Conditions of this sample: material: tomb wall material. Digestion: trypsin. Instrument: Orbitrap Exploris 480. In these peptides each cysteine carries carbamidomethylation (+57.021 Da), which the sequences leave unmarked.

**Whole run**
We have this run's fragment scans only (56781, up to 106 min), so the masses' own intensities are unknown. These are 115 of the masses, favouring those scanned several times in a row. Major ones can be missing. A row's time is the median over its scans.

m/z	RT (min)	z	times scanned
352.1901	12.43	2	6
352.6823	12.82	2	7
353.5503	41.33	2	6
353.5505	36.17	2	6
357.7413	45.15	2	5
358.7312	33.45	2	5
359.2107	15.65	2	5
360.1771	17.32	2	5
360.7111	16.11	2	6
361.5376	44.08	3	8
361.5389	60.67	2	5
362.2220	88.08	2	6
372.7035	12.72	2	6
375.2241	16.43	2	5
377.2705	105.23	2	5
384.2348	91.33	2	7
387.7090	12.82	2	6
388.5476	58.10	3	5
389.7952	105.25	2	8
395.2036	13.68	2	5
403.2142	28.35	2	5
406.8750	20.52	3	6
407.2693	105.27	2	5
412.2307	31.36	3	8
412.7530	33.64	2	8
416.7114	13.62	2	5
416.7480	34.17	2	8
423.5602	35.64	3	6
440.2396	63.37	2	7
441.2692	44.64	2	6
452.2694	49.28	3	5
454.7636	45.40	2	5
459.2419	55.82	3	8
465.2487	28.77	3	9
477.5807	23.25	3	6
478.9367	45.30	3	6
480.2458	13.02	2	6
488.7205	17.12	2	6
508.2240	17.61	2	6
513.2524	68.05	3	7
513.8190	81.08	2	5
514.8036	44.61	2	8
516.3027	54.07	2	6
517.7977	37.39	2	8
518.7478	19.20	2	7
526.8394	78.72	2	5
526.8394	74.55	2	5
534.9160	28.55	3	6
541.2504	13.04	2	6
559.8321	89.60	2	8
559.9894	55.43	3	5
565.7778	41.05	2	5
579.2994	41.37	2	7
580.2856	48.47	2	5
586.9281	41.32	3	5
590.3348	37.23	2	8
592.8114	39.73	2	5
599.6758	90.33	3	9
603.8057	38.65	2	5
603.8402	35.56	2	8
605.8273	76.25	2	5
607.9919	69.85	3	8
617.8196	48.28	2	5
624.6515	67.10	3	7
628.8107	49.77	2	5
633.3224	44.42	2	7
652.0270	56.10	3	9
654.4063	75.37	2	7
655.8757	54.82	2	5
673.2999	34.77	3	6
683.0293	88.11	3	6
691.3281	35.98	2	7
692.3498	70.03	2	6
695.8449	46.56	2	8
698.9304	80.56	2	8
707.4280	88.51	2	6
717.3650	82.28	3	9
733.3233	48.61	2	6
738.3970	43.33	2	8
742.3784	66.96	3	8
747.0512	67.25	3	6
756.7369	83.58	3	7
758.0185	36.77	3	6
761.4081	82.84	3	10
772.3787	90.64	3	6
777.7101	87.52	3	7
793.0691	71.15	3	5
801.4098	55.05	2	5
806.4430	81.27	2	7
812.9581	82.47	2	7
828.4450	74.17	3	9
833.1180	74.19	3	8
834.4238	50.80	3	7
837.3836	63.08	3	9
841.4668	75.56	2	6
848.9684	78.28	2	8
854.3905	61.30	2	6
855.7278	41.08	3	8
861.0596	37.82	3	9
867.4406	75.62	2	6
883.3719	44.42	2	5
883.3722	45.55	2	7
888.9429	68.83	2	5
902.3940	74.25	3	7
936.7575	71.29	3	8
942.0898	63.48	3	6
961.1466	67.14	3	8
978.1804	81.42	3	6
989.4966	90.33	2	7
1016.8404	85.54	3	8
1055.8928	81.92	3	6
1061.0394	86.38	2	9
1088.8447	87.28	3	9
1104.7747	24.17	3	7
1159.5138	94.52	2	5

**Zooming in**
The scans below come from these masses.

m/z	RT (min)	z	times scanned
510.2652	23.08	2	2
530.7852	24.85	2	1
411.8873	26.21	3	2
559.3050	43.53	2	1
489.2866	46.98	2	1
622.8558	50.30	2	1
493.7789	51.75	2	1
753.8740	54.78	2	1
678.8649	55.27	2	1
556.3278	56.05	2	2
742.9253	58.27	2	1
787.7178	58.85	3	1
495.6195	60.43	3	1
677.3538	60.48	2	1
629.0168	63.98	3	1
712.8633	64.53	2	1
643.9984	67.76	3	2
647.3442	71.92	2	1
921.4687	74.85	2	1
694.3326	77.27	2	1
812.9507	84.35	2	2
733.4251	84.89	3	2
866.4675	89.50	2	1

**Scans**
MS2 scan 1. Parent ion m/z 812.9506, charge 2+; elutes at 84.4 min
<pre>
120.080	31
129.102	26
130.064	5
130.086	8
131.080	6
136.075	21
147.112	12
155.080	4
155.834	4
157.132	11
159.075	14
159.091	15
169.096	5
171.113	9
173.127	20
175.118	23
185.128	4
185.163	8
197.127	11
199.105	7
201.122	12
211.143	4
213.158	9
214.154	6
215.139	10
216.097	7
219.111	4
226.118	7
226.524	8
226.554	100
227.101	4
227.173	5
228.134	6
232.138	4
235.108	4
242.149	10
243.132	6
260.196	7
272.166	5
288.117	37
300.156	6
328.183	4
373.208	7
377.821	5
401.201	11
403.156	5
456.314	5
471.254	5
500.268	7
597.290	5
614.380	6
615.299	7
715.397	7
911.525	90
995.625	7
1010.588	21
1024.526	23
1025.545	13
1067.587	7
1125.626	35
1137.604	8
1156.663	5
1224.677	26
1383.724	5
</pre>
Peak labels: 175.118 = y(1)+, 232.138 = y(2)+, 715.397 = y(7)+, 911.525 = y(9)+, 1010.588 = y(10)+, 1125.626 = y(11)+, 1224.677 = y(12)+, 159.075 = b(2)+, 288.117 = b(3)+, 401.201 = b(4)+, 500.268 = b(5)+, 615.299 = b(6)+, 597.290 = b(6)-H2O+, 131.080 = a(2)+, 373.208 = a(4)+, 328.183 = internal-IVD
Suggested sequence: TGEIVDVPVGEALLGR
How sure: very strong

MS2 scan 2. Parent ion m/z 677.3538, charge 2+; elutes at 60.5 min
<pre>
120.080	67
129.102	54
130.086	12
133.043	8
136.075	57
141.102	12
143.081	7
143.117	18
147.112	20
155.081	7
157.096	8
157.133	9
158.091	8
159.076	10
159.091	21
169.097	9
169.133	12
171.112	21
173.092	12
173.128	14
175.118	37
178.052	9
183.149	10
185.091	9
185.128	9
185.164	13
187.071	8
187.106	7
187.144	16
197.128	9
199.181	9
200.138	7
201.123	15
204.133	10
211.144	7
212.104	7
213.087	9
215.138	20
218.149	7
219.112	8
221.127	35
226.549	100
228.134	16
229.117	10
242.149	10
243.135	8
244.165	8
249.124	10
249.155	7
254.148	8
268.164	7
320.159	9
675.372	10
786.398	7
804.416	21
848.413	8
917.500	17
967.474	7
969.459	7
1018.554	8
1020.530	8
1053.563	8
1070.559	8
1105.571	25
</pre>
Peak labels: 175.118 = y(1)+, 675.372 = y(6)+, 804.416 = y(7)+, 917.500 = y(8)+, 1018.554 = y(9)+, 1105.571 = y(10)+, 249.124 = b(2)+, 158.091 = y(1)-NH3+, 786.398 = y(7)-H2O+, 221.127 = a(2)+, 120.080 = imm. F
Suggested sequence: TFSTLETLTNAR
How sure: very strong

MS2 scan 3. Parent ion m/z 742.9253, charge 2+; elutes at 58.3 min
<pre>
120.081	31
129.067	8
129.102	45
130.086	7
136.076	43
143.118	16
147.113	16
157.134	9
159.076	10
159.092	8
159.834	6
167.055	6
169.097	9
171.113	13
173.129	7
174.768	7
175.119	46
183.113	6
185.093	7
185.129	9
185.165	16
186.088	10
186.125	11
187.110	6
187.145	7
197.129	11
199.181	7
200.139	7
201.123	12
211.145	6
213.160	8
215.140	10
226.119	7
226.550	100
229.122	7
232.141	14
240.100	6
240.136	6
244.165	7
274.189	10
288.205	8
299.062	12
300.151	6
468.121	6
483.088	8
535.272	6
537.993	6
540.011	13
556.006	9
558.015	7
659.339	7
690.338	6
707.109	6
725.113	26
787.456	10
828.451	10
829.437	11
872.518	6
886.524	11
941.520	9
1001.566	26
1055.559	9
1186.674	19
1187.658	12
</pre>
Peak labels: 175.119 = y(1)+, 232.141 = y(2)+, 787.456 = y(7)+, 886.524 = y(8)+, 1001.566 = y(9)+, 1186.674 = y(11)+, 129.067 = b(2)+, 186.088 = b(3)+
Suggested sequence: GAGLGKDVLLITDGR
How sure: weak
Alternatives: GAGLGKDVLLLTDGR (weak)

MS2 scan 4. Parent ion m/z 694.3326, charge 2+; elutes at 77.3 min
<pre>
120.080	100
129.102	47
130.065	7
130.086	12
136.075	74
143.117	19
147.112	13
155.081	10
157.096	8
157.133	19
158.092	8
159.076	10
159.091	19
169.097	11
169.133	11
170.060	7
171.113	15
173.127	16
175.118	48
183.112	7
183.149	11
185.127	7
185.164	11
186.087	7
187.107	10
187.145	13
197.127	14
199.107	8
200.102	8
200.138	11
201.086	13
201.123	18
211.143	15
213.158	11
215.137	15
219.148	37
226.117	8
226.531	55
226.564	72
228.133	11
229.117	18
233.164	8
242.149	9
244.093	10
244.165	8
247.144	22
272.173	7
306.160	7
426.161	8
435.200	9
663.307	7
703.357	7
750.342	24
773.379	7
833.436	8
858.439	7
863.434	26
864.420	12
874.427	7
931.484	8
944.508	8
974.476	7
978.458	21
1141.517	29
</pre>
Peak labels: 175.118 = y(1)+, 306.160 = y(2)+, 435.200 = y(3)+, 663.307 = y(5)+, 750.342 = y(6)+, 863.434 = y(7)+, 978.458 = y(8)+, 1141.517 = y(9)+, 247.144 = b(2)+, 158.092 = y(1)-NH3+, 219.148 = a(2)+, 120.080 = imm. F, 136.075 = imm. Y
Suggested sequence: VFYDLSIDEMR
How sure: very strong

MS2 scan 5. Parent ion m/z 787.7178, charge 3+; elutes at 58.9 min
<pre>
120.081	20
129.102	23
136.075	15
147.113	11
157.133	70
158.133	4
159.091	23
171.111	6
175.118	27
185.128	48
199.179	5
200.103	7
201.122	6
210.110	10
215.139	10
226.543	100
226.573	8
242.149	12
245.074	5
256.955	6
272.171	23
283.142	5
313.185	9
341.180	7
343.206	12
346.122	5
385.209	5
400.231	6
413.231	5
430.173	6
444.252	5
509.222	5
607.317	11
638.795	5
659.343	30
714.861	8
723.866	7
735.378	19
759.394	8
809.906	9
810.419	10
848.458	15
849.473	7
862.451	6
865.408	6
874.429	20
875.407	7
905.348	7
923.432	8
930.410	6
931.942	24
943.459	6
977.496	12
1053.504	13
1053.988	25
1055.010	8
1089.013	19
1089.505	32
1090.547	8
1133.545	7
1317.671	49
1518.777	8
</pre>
Peak labels: 175.118 = y(1)+, 343.206 = y(3)+, 444.252 = y(4)+, 607.317 = y(5)+, 735.378 = y(6)+, 848.458 = y(7)+, 977.496 = y(8)+, 1317.671 = y(11)+, 659.343 = y(11)++, 723.866 = y(12)++, 759.394 = y(13)++, 809.906 = y(14)++, 874.429 = y(15)++, 931.942 = y(16)++, 1053.504 = y(18)++, 1089.013 = y(19)++, 185.128 = b(2)+, 313.185 = b(4)+, 714.861 = y(12)-H2O++, 865.408 = y(15)-H2O++, 923.432 = y(16)-NH3++, 157.133 = a(2)+, 242.149 = internal-IQ, 245.074 = internal-DE, 341.180 = internal-PDK, 346.122 = internal-DET, 430.173 = internal-AGWD, 136.075 = imm. Y, 159.091 = imm. W
Suggested sequence: ALAGWDETAEPDKEIQYTPAR
How sure: very strong

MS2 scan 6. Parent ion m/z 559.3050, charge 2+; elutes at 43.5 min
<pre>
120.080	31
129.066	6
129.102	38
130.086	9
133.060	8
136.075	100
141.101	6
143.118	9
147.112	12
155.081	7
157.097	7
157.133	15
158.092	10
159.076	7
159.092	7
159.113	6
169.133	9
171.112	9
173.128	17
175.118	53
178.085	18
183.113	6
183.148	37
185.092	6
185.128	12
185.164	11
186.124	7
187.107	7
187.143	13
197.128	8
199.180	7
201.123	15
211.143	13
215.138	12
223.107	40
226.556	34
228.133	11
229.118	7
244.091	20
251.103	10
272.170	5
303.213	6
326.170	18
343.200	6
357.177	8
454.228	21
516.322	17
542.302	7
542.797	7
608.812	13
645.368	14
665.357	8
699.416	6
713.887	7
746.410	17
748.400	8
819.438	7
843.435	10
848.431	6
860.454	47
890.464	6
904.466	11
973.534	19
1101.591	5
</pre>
Peak labels: 147.112 = y(1)+, 748.400 = y(7)+, 819.438 = y(8)+, 228.133 = b(2)+, 129.102 = y(1)-H2O+, 130.086 = y(1)-NH3+, 201.123 = y(2)-NH3+, 454.228 = b(5)-NH3+
Suggested sequence: INAATMLGQAK
How sure: strong

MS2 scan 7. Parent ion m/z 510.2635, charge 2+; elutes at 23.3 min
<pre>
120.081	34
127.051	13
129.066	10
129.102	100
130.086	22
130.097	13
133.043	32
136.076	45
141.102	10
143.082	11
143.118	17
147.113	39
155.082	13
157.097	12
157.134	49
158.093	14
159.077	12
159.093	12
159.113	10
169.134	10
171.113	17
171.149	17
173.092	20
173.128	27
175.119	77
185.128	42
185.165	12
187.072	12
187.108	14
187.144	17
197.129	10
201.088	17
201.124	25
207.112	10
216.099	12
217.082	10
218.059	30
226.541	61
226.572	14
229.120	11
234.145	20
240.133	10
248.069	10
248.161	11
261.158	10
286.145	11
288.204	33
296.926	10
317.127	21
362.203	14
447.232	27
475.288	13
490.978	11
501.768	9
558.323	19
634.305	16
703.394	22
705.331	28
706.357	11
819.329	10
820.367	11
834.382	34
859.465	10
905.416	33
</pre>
Peak labels: 147.113 = y(1)+, 234.145 = y(2)+, 362.203 = y(3)+, 475.288 = y(4)+, 703.394 = y(6)+, 218.059 = b(2)+, 317.127 = b(3)+, 129.102 = y(1)-H2O+, 130.086 = y(1)-NH3+, 133.043 = a(1)+
Suggested sequence: CGVEVIQSK
How sure: very strong

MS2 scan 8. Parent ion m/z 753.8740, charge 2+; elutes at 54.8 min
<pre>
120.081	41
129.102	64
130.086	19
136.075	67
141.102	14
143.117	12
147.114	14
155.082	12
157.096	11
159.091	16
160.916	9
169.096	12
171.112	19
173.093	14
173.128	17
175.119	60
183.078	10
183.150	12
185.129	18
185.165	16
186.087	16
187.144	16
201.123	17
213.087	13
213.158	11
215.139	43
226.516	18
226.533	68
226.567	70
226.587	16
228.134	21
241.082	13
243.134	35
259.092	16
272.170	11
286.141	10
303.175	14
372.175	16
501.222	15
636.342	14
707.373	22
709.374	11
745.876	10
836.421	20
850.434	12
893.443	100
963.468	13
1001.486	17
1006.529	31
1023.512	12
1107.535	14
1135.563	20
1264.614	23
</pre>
Peak labels: none made
Suggested sequence: not identified

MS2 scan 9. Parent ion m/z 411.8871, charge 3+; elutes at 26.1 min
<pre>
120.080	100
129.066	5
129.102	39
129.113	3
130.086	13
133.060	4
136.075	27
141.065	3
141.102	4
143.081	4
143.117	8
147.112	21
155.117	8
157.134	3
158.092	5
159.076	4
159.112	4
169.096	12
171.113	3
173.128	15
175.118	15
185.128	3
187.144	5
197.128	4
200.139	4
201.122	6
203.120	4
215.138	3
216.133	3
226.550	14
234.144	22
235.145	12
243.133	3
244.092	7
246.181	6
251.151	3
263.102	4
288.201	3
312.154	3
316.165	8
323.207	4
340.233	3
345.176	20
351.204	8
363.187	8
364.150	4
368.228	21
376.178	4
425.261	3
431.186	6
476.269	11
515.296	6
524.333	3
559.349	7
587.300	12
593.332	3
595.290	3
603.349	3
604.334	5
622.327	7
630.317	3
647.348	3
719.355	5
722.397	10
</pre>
Peak labels: 147.112 = y(1)+, 234.144 = y(2)+, 363.187 = y(3)+, 476.269 = y(4)+, 604.334 = y(5)+, 719.355 = y(6)+, 200.139 = b(2)+, 368.228 = b(4)+, 515.296 = b(5)+, 630.317 = b(6)+, 129.102 = y(1)-H2O+, 130.086 = y(1)-NH3+, 216.133 = y(2)-H2O+, 345.176 = y(3)-H2O+, 587.300 = y(5)-NH3+, 351.204 = b(4)-NH3+, 340.233 = a(4)+, 141.102 = internal-AP-CO, 169.096 = internal-AP, 215.138 = internal-LE-CO, 243.133 = internal-LE, 244.092 = internal-DQ, 263.102 = internal-FD, 316.165 = internal-PAF, 120.080 = imm. F
Suggested sequence: KAPAFDQLESK
How sure: very strong

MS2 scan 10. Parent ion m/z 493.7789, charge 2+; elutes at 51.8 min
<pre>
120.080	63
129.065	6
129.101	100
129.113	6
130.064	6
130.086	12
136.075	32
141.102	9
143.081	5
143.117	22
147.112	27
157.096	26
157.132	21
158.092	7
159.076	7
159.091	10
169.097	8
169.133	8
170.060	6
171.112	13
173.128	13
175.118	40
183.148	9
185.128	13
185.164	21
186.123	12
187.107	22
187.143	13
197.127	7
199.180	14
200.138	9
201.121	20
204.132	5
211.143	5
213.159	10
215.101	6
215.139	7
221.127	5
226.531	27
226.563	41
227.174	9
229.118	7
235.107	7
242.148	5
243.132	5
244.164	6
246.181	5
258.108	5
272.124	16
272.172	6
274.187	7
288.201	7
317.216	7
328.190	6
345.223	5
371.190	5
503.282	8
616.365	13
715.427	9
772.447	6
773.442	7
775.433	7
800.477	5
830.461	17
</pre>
Peak labels: 147.112 = y(1)+, 246.181 = y(2)+, 317.216 = y(3)+, 503.282 = y(5)+, 616.365 = y(6)+, 715.427 = y(7)+, 830.461 = y(8)+, 157.096 = b(2)+, 272.124 = b(3)+, 371.190 = b(4)+, 130.086 = y(1)-NH3+, 129.101 = a(2)+, 258.108 = internal-AN[Deamidated]A
Suggested sequence: GVDVLAN[Deamidated]AVK
How sure: very strong

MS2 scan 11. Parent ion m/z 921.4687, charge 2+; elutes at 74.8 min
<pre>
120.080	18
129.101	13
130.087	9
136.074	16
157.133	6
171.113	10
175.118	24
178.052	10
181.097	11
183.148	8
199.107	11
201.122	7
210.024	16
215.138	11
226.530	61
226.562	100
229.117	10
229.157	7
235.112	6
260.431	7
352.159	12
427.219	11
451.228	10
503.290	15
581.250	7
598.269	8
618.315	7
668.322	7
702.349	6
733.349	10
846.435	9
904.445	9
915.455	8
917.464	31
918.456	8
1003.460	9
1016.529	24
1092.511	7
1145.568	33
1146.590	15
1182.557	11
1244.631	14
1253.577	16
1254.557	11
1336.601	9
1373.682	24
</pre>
Peak labels: 175.118 = y(1)+, 503.290 = y(5)+, 618.315 = y(6)+, 733.349 = y(7)+, 846.435 = y(8)+, 917.464 = y(9)+, 1016.529 = y(10)+, 1145.568 = y(11)+, 1244.631 = y(12)+, 1373.682 = y(13)+, 352.159 = b(4)-H2O+, 451.228 = b(5)-H2O+, 581.250 = b(6)-NH3+, 427.219 = internal-PTVE
Suggested sequence: GNPTVEVEVALDDGSLAR
How sure: very strong

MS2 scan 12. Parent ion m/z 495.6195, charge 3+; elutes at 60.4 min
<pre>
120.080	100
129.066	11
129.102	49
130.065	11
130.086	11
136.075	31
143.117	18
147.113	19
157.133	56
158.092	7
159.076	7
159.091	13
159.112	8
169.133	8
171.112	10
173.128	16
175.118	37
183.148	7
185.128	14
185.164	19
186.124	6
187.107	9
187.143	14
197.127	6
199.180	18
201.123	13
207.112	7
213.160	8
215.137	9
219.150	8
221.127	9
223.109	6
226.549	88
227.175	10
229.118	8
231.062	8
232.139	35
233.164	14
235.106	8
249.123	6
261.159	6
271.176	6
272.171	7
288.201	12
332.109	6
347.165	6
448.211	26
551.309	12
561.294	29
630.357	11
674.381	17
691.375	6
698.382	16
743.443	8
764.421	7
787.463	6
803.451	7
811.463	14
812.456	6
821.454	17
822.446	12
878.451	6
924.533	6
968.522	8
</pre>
Peak labels: 175.118 = y(1)+, 232.139 = y(2)+, 347.165 = y(3)+, 448.211 = y(4)+, 561.294 = y(5)+, 674.381 = y(6)+, 787.463 = y(7)+, 129.066 = b(2)+, 698.382 = b(8)+, 811.463 = b(9)+, 924.533 = b(10)+, 158.092 = a(3)+
Suggested sequence: GAGLGKDVLLITDGR
How sure: weak
Alternatives: GAGLGKDVLLLTDGR (weak)

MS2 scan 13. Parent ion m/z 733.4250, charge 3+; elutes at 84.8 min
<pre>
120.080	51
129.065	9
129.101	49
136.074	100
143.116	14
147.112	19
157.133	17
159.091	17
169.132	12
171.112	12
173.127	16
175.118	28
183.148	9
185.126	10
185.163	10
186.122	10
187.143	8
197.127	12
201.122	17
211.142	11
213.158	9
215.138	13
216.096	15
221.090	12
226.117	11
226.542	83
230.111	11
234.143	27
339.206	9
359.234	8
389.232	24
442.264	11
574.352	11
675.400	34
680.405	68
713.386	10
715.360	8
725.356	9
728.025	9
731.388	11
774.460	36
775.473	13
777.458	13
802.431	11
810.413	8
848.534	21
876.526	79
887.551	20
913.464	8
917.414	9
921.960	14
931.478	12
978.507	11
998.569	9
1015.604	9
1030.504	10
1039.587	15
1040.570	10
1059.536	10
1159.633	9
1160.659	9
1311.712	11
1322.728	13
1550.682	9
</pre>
Peak labels: 147.112 = y(1)+, 234.143 = y(2)+, 574.352 = y(5)+, 675.400 = y(6)+, 774.460 = y(7)+, 887.551 = y(8)+, 1015.604 = y(9)+, 1322.728 = y(12)+, 680.405 = b(6)+, 777.458 = b(7)+, 389.232 = b(7)++, 876.526 = b(8)+, 1039.587 = b(9)+, 129.101 = y(1)-H2O+, 215.138 = y(4)-NH3++, 175.118 = b(3)-H2O++, 848.534 = a(8)+, 169.132 = internal-PV-CO, 173.127 = internal-VT-CO, 183.148 = internal-PL-CO, 185.163 = internal-LV-CO, 197.127 = internal-PV, 201.122 = internal-VT, 211.142 = internal-PL, 213.158 = internal-LV, 216.096 = internal-SQ, 221.090 = internal-YG, 230.111 = internal-TQ, 442.264 = internal-QLVT, 136.074 = imm. Y
Suggested sequence: RPLVVDPVYGSQLVTQLVSK
How sure: very strong

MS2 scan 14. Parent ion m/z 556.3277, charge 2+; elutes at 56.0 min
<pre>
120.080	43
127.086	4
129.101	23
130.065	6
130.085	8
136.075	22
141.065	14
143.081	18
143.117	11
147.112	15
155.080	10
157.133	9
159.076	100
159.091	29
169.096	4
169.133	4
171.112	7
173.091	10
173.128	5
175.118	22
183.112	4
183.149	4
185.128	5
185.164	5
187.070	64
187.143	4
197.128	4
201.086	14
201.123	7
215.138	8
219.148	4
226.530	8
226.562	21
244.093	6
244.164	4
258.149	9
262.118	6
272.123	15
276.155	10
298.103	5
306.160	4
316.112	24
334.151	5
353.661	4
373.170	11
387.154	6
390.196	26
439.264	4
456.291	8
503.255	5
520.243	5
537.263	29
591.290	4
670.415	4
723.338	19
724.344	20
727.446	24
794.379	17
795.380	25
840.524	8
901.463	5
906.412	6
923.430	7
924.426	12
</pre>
Peak labels: 175.118 = y(1)+, 456.291 = y(4)+, 670.415 = y(6)+, 727.446 = y(7)+, 840.524 = y(8)+, 143.081 = b(2)+, 272.123 = b(3)+, 439.264 = y(4)-NH3+
Suggested sequence: AAELGITPLAR
How sure: weak
Alternatives: AAELGLTPLAR (weak)

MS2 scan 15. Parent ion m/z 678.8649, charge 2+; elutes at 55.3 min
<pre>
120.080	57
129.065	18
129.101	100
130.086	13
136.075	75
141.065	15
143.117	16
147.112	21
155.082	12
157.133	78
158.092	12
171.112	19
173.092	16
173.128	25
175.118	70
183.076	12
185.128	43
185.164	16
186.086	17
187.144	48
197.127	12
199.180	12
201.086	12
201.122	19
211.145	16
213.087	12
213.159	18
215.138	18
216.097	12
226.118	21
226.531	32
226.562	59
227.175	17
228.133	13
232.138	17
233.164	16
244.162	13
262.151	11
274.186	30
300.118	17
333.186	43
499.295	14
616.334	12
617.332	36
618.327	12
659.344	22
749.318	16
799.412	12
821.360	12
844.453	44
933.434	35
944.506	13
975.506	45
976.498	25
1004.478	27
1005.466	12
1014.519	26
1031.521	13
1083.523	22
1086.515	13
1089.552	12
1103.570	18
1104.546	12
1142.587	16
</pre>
Peak labels: 175.118 = y(1)+, 232.138 = y(2)+, 659.344 = y(6)+, 1014.519 = y(9)+, 1142.587 = y(10)+, 215.138 = b(2)+, 158.092 = y(1)-NH3+, 197.127 = b(2)-H2O+, 187.144 = a(2)+
Suggested sequence: TLQNQIEQAVGR
How sure: strong

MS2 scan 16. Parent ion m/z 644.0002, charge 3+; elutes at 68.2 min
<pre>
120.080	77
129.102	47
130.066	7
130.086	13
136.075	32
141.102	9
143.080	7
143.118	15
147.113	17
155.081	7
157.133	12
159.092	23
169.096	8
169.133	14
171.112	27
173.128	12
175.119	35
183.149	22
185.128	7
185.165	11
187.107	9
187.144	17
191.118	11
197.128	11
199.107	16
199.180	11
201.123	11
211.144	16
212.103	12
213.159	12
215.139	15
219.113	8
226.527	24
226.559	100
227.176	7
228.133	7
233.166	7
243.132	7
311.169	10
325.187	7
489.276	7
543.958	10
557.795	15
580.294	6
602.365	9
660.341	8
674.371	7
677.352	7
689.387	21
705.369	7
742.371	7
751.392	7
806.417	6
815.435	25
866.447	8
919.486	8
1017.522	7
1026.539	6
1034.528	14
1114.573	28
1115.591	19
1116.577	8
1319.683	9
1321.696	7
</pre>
Peak labels: 175.119 = y(1)+, 489.276 = y(4)+, 602.365 = y(5)+, 689.387 = y(6)+, 1017.522 = y(9)+, 1114.573 = y(10)+, 557.795 = y(10)++, 219.113 = b(2)+, 742.371 = y(13)-H2O++, 191.118 = a(2)+, 325.187 = internal-PLN, 120.080 = imm. F, 159.092 = imm. W
Suggested sequence: FAPLNSWPDNVSLDKAR
How sure: moderate
Alternatives: FAPINSWPDNVSLDKAR (very weak)

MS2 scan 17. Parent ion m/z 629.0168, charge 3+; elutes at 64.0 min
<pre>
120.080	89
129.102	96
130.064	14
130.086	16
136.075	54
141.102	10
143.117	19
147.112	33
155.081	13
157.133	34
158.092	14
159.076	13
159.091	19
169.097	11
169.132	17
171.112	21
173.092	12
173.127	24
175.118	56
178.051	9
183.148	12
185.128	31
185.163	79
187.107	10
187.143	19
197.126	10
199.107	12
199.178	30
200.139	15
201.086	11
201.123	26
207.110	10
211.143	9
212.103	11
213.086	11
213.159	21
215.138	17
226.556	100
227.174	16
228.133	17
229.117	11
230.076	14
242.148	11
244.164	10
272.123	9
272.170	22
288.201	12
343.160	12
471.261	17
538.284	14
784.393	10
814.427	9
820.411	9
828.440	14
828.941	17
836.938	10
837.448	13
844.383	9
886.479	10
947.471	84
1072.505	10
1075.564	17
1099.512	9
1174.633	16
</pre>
Peak labels: 175.118 = y(1)+, 272.170 = y(2)+, 471.261 = y(5)+, 947.471 = y(9)+, 1075.564 = y(10)+, 538.284 = y(10)++, 1174.633 = y(11)+, 836.938 = y(16)++, 886.479 = y(17)++, 213.159 = b(2)+, 158.092 = y(1)-NH3+, 185.163 = a(2)+, 343.160 = internal-DNL, 120.080 = imm. F
Suggested sequence: IVDNLGVVKPTFMGAAPR
How sure: strong

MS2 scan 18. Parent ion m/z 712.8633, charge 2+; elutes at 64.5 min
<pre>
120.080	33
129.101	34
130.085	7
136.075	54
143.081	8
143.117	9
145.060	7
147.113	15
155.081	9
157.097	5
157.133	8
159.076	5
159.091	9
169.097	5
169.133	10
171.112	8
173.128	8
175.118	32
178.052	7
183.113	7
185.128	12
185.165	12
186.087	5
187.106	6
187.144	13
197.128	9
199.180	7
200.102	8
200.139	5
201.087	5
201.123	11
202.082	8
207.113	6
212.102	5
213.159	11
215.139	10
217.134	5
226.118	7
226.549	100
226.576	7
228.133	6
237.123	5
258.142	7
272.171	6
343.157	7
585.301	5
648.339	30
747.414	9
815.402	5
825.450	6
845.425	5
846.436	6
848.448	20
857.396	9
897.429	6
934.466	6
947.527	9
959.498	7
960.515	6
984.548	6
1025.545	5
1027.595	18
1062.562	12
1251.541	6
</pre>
Peak labels: 175.118 = y(1)+, 648.339 = y(6)+, 747.414 = y(7)+, 848.448 = y(8)+, 947.527 = y(9)+, 1062.562 = y(10)+, 143.081 = b(2)+, 200.102 = b(3)+, 120.080 = imm. F, 136.075 = imm. Y
Suggested sequence: AAGYDVTVPFTAGR
How sure: very strong

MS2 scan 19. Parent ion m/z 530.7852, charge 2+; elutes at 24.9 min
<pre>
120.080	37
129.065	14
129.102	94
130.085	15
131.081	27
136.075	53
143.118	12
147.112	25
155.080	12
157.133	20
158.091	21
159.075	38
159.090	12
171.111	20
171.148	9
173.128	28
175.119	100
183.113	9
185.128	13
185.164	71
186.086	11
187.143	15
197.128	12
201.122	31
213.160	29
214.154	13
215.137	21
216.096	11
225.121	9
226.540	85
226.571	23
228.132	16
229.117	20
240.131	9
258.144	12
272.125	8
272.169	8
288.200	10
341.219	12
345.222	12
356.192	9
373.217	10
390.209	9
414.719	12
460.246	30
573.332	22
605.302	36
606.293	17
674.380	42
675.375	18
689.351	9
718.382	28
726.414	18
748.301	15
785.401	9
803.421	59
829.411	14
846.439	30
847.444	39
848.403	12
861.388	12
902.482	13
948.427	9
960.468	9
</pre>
Peak labels: 175.119 = y(1)+, 373.217 = y(3)+, 460.246 = y(4)+, 573.332 = y(5)+, 674.380 = y(6)+, 803.421 = y(7)+, 902.482 = y(8)+, 159.075 = b(2)+, 258.144 = b(3)+, 785.401 = b(8)+, 158.091 = y(1)-NH3+, 356.192 = y(3)-NH3+, 240.131 = b(3)-H2O+, 131.081 = a(2)+
Suggested sequence: SAVETLSPTR
How sure: very strong

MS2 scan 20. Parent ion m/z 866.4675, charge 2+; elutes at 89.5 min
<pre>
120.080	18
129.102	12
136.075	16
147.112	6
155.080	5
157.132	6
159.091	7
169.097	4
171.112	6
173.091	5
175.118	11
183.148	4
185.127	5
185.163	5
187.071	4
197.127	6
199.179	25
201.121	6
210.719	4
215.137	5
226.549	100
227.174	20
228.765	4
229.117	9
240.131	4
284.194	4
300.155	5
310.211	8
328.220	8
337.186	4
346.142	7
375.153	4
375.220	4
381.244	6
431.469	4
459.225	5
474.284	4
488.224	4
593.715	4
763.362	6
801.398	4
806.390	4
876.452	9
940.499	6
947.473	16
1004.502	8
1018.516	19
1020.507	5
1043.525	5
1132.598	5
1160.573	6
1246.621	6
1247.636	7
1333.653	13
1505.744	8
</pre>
Peak labels: 147.112 = y(1)+, 375.220 = y(3)+, 474.284 = y(4)+, 763.362 = y(6)+, 876.452 = y(7)+, 947.473 = y(8)+, 1018.516 = y(9)+, 1246.621 = y(11)+, 1333.653 = y(12)+, 1505.744 = y(14)+, 227.174 = b(2)+, 328.220 = b(3)+, 129.102 = y(1)-H2O+, 801.398 = y(15)-NH3++, 310.211 = b(3)-H2O+, 381.244 = b(4)-H2O+, 199.179 = a(2)+, 300.155 = internal-DLA
Suggested sequence: LLTASDLAALCEVDLK
How sure: very strong

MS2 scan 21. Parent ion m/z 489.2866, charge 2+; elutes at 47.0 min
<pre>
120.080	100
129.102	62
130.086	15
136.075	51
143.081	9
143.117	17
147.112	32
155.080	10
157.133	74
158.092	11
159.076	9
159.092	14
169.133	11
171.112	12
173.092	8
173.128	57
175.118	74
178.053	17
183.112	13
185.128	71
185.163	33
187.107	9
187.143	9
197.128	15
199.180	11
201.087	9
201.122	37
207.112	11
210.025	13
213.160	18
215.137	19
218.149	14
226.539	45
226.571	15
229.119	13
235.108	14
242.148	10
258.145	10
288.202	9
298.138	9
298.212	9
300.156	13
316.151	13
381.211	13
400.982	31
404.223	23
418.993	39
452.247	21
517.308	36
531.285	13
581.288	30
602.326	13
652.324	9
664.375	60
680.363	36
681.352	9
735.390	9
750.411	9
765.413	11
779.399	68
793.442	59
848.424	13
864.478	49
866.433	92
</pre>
Peak labels: 147.112 = y(1)+, 218.149 = y(2)+, 381.211 = y(3)+, 452.247 = y(4)+, 581.288 = y(5)+, 680.363 = y(6)+, 793.442 = y(7)+, 864.478 = y(8)+, 185.128 = b(2)+, 298.212 = b(3)+, 129.102 = y(1)-H2O+, 130.086 = y(1)-NH3+, 201.122 = y(2)-NH3+, 157.133 = a(2)+, 300.156 = internal-VEA, 136.075 = imm. Y
Suggested sequence: LALVEAYAK
How sure: very strong

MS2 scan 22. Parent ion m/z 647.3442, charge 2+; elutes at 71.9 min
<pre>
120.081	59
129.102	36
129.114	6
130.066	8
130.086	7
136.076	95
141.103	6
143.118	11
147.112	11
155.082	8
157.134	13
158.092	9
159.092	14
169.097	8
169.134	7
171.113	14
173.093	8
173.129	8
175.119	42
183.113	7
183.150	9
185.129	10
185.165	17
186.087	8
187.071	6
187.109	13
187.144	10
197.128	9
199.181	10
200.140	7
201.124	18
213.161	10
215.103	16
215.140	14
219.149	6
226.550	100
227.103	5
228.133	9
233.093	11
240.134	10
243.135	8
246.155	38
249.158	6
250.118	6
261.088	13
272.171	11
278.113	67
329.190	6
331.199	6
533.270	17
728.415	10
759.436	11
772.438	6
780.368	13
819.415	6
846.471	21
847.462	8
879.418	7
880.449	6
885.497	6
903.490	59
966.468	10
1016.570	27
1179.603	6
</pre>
Peak labels: 175.119 = y(1)+, 246.155 = y(2)+, 533.270 = y(5)+, 759.436 = y(7)+, 846.471 = y(8)+, 903.490 = y(9)+, 1016.570 = y(10)+, 278.113 = b(2)+, 158.092 = y(1)-NH3+, 261.088 = b(2)-NH3+, 250.118 = a(2)+, 129.114 = imm. R, 136.076 = imm. Y
Suggested sequence: YNIGSLITADAR
How sure: very strong

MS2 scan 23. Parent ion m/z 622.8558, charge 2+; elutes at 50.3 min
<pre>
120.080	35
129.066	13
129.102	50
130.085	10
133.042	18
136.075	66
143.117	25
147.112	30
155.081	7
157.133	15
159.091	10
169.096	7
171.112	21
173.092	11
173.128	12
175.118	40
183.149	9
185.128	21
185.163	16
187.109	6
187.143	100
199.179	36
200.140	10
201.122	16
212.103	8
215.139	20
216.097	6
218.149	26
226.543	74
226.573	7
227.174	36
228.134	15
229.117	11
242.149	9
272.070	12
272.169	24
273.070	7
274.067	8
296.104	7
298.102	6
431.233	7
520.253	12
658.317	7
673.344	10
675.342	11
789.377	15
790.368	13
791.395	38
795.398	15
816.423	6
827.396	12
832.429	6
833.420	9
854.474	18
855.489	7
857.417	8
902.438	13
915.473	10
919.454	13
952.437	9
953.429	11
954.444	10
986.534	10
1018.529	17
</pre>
Peak labels: 147.112 = y(1)+, 218.149 = y(2)+, 520.253 = y(6)+, 791.395 = y(9)+, 919.454 = y(10)+, 1018.529 = y(11)+, 227.174 = b(2)+, 129.102 = y(1)-H2O+, 130.085 = y(1)-NH3+, 200.140 = y(2)-H2O+, 201.122 = y(2)-NH3+, 902.438 = y(10)-NH3+, 199.179 = a(2)+, 216.097 = internal-TGG
Suggested sequence: IIVQGITGGMGAK
How sure: very strong

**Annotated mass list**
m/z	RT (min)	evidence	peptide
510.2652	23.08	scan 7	CGVEVIQSK
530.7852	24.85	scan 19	SAVETLSPTR
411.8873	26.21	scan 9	KAPAFDQLESK
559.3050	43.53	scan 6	INAATMLGQAK
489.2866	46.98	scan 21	LALVEAYAK
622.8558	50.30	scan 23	IIVQGITGGMGAK
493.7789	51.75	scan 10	GVDVLAN[Deamidated]AVK
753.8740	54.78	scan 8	unassigned
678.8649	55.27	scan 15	TLQNQIEQAVGR
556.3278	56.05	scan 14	AAELGITPLAR (I or L uncertain)
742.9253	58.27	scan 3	GAGLGKDVLLITDGR (I or L uncertain)
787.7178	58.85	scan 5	ALAGWDETAEPDKEIQYTPAR
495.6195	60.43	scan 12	GAGLGKDVLLITDGR (I or L uncertain)
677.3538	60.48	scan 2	TFSTLETLTNAR
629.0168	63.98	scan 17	IVDNLGVVKPTFMGAAPR
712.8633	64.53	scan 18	AAGYDVTVPFTAGR
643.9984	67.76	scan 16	FAPLNSWPDNVSLDKAR (I or L uncertain)
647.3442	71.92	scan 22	YNIGSLITADAR
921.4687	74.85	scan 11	GNPTVEVEVALDDGSLAR
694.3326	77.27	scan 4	VFYDLSIDEMR
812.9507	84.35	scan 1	TGEIVDVPVGEALLGR
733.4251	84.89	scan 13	RPLVVDPVYGSQLVTQLVSK
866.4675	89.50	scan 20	LLTASDLAALCEVDLK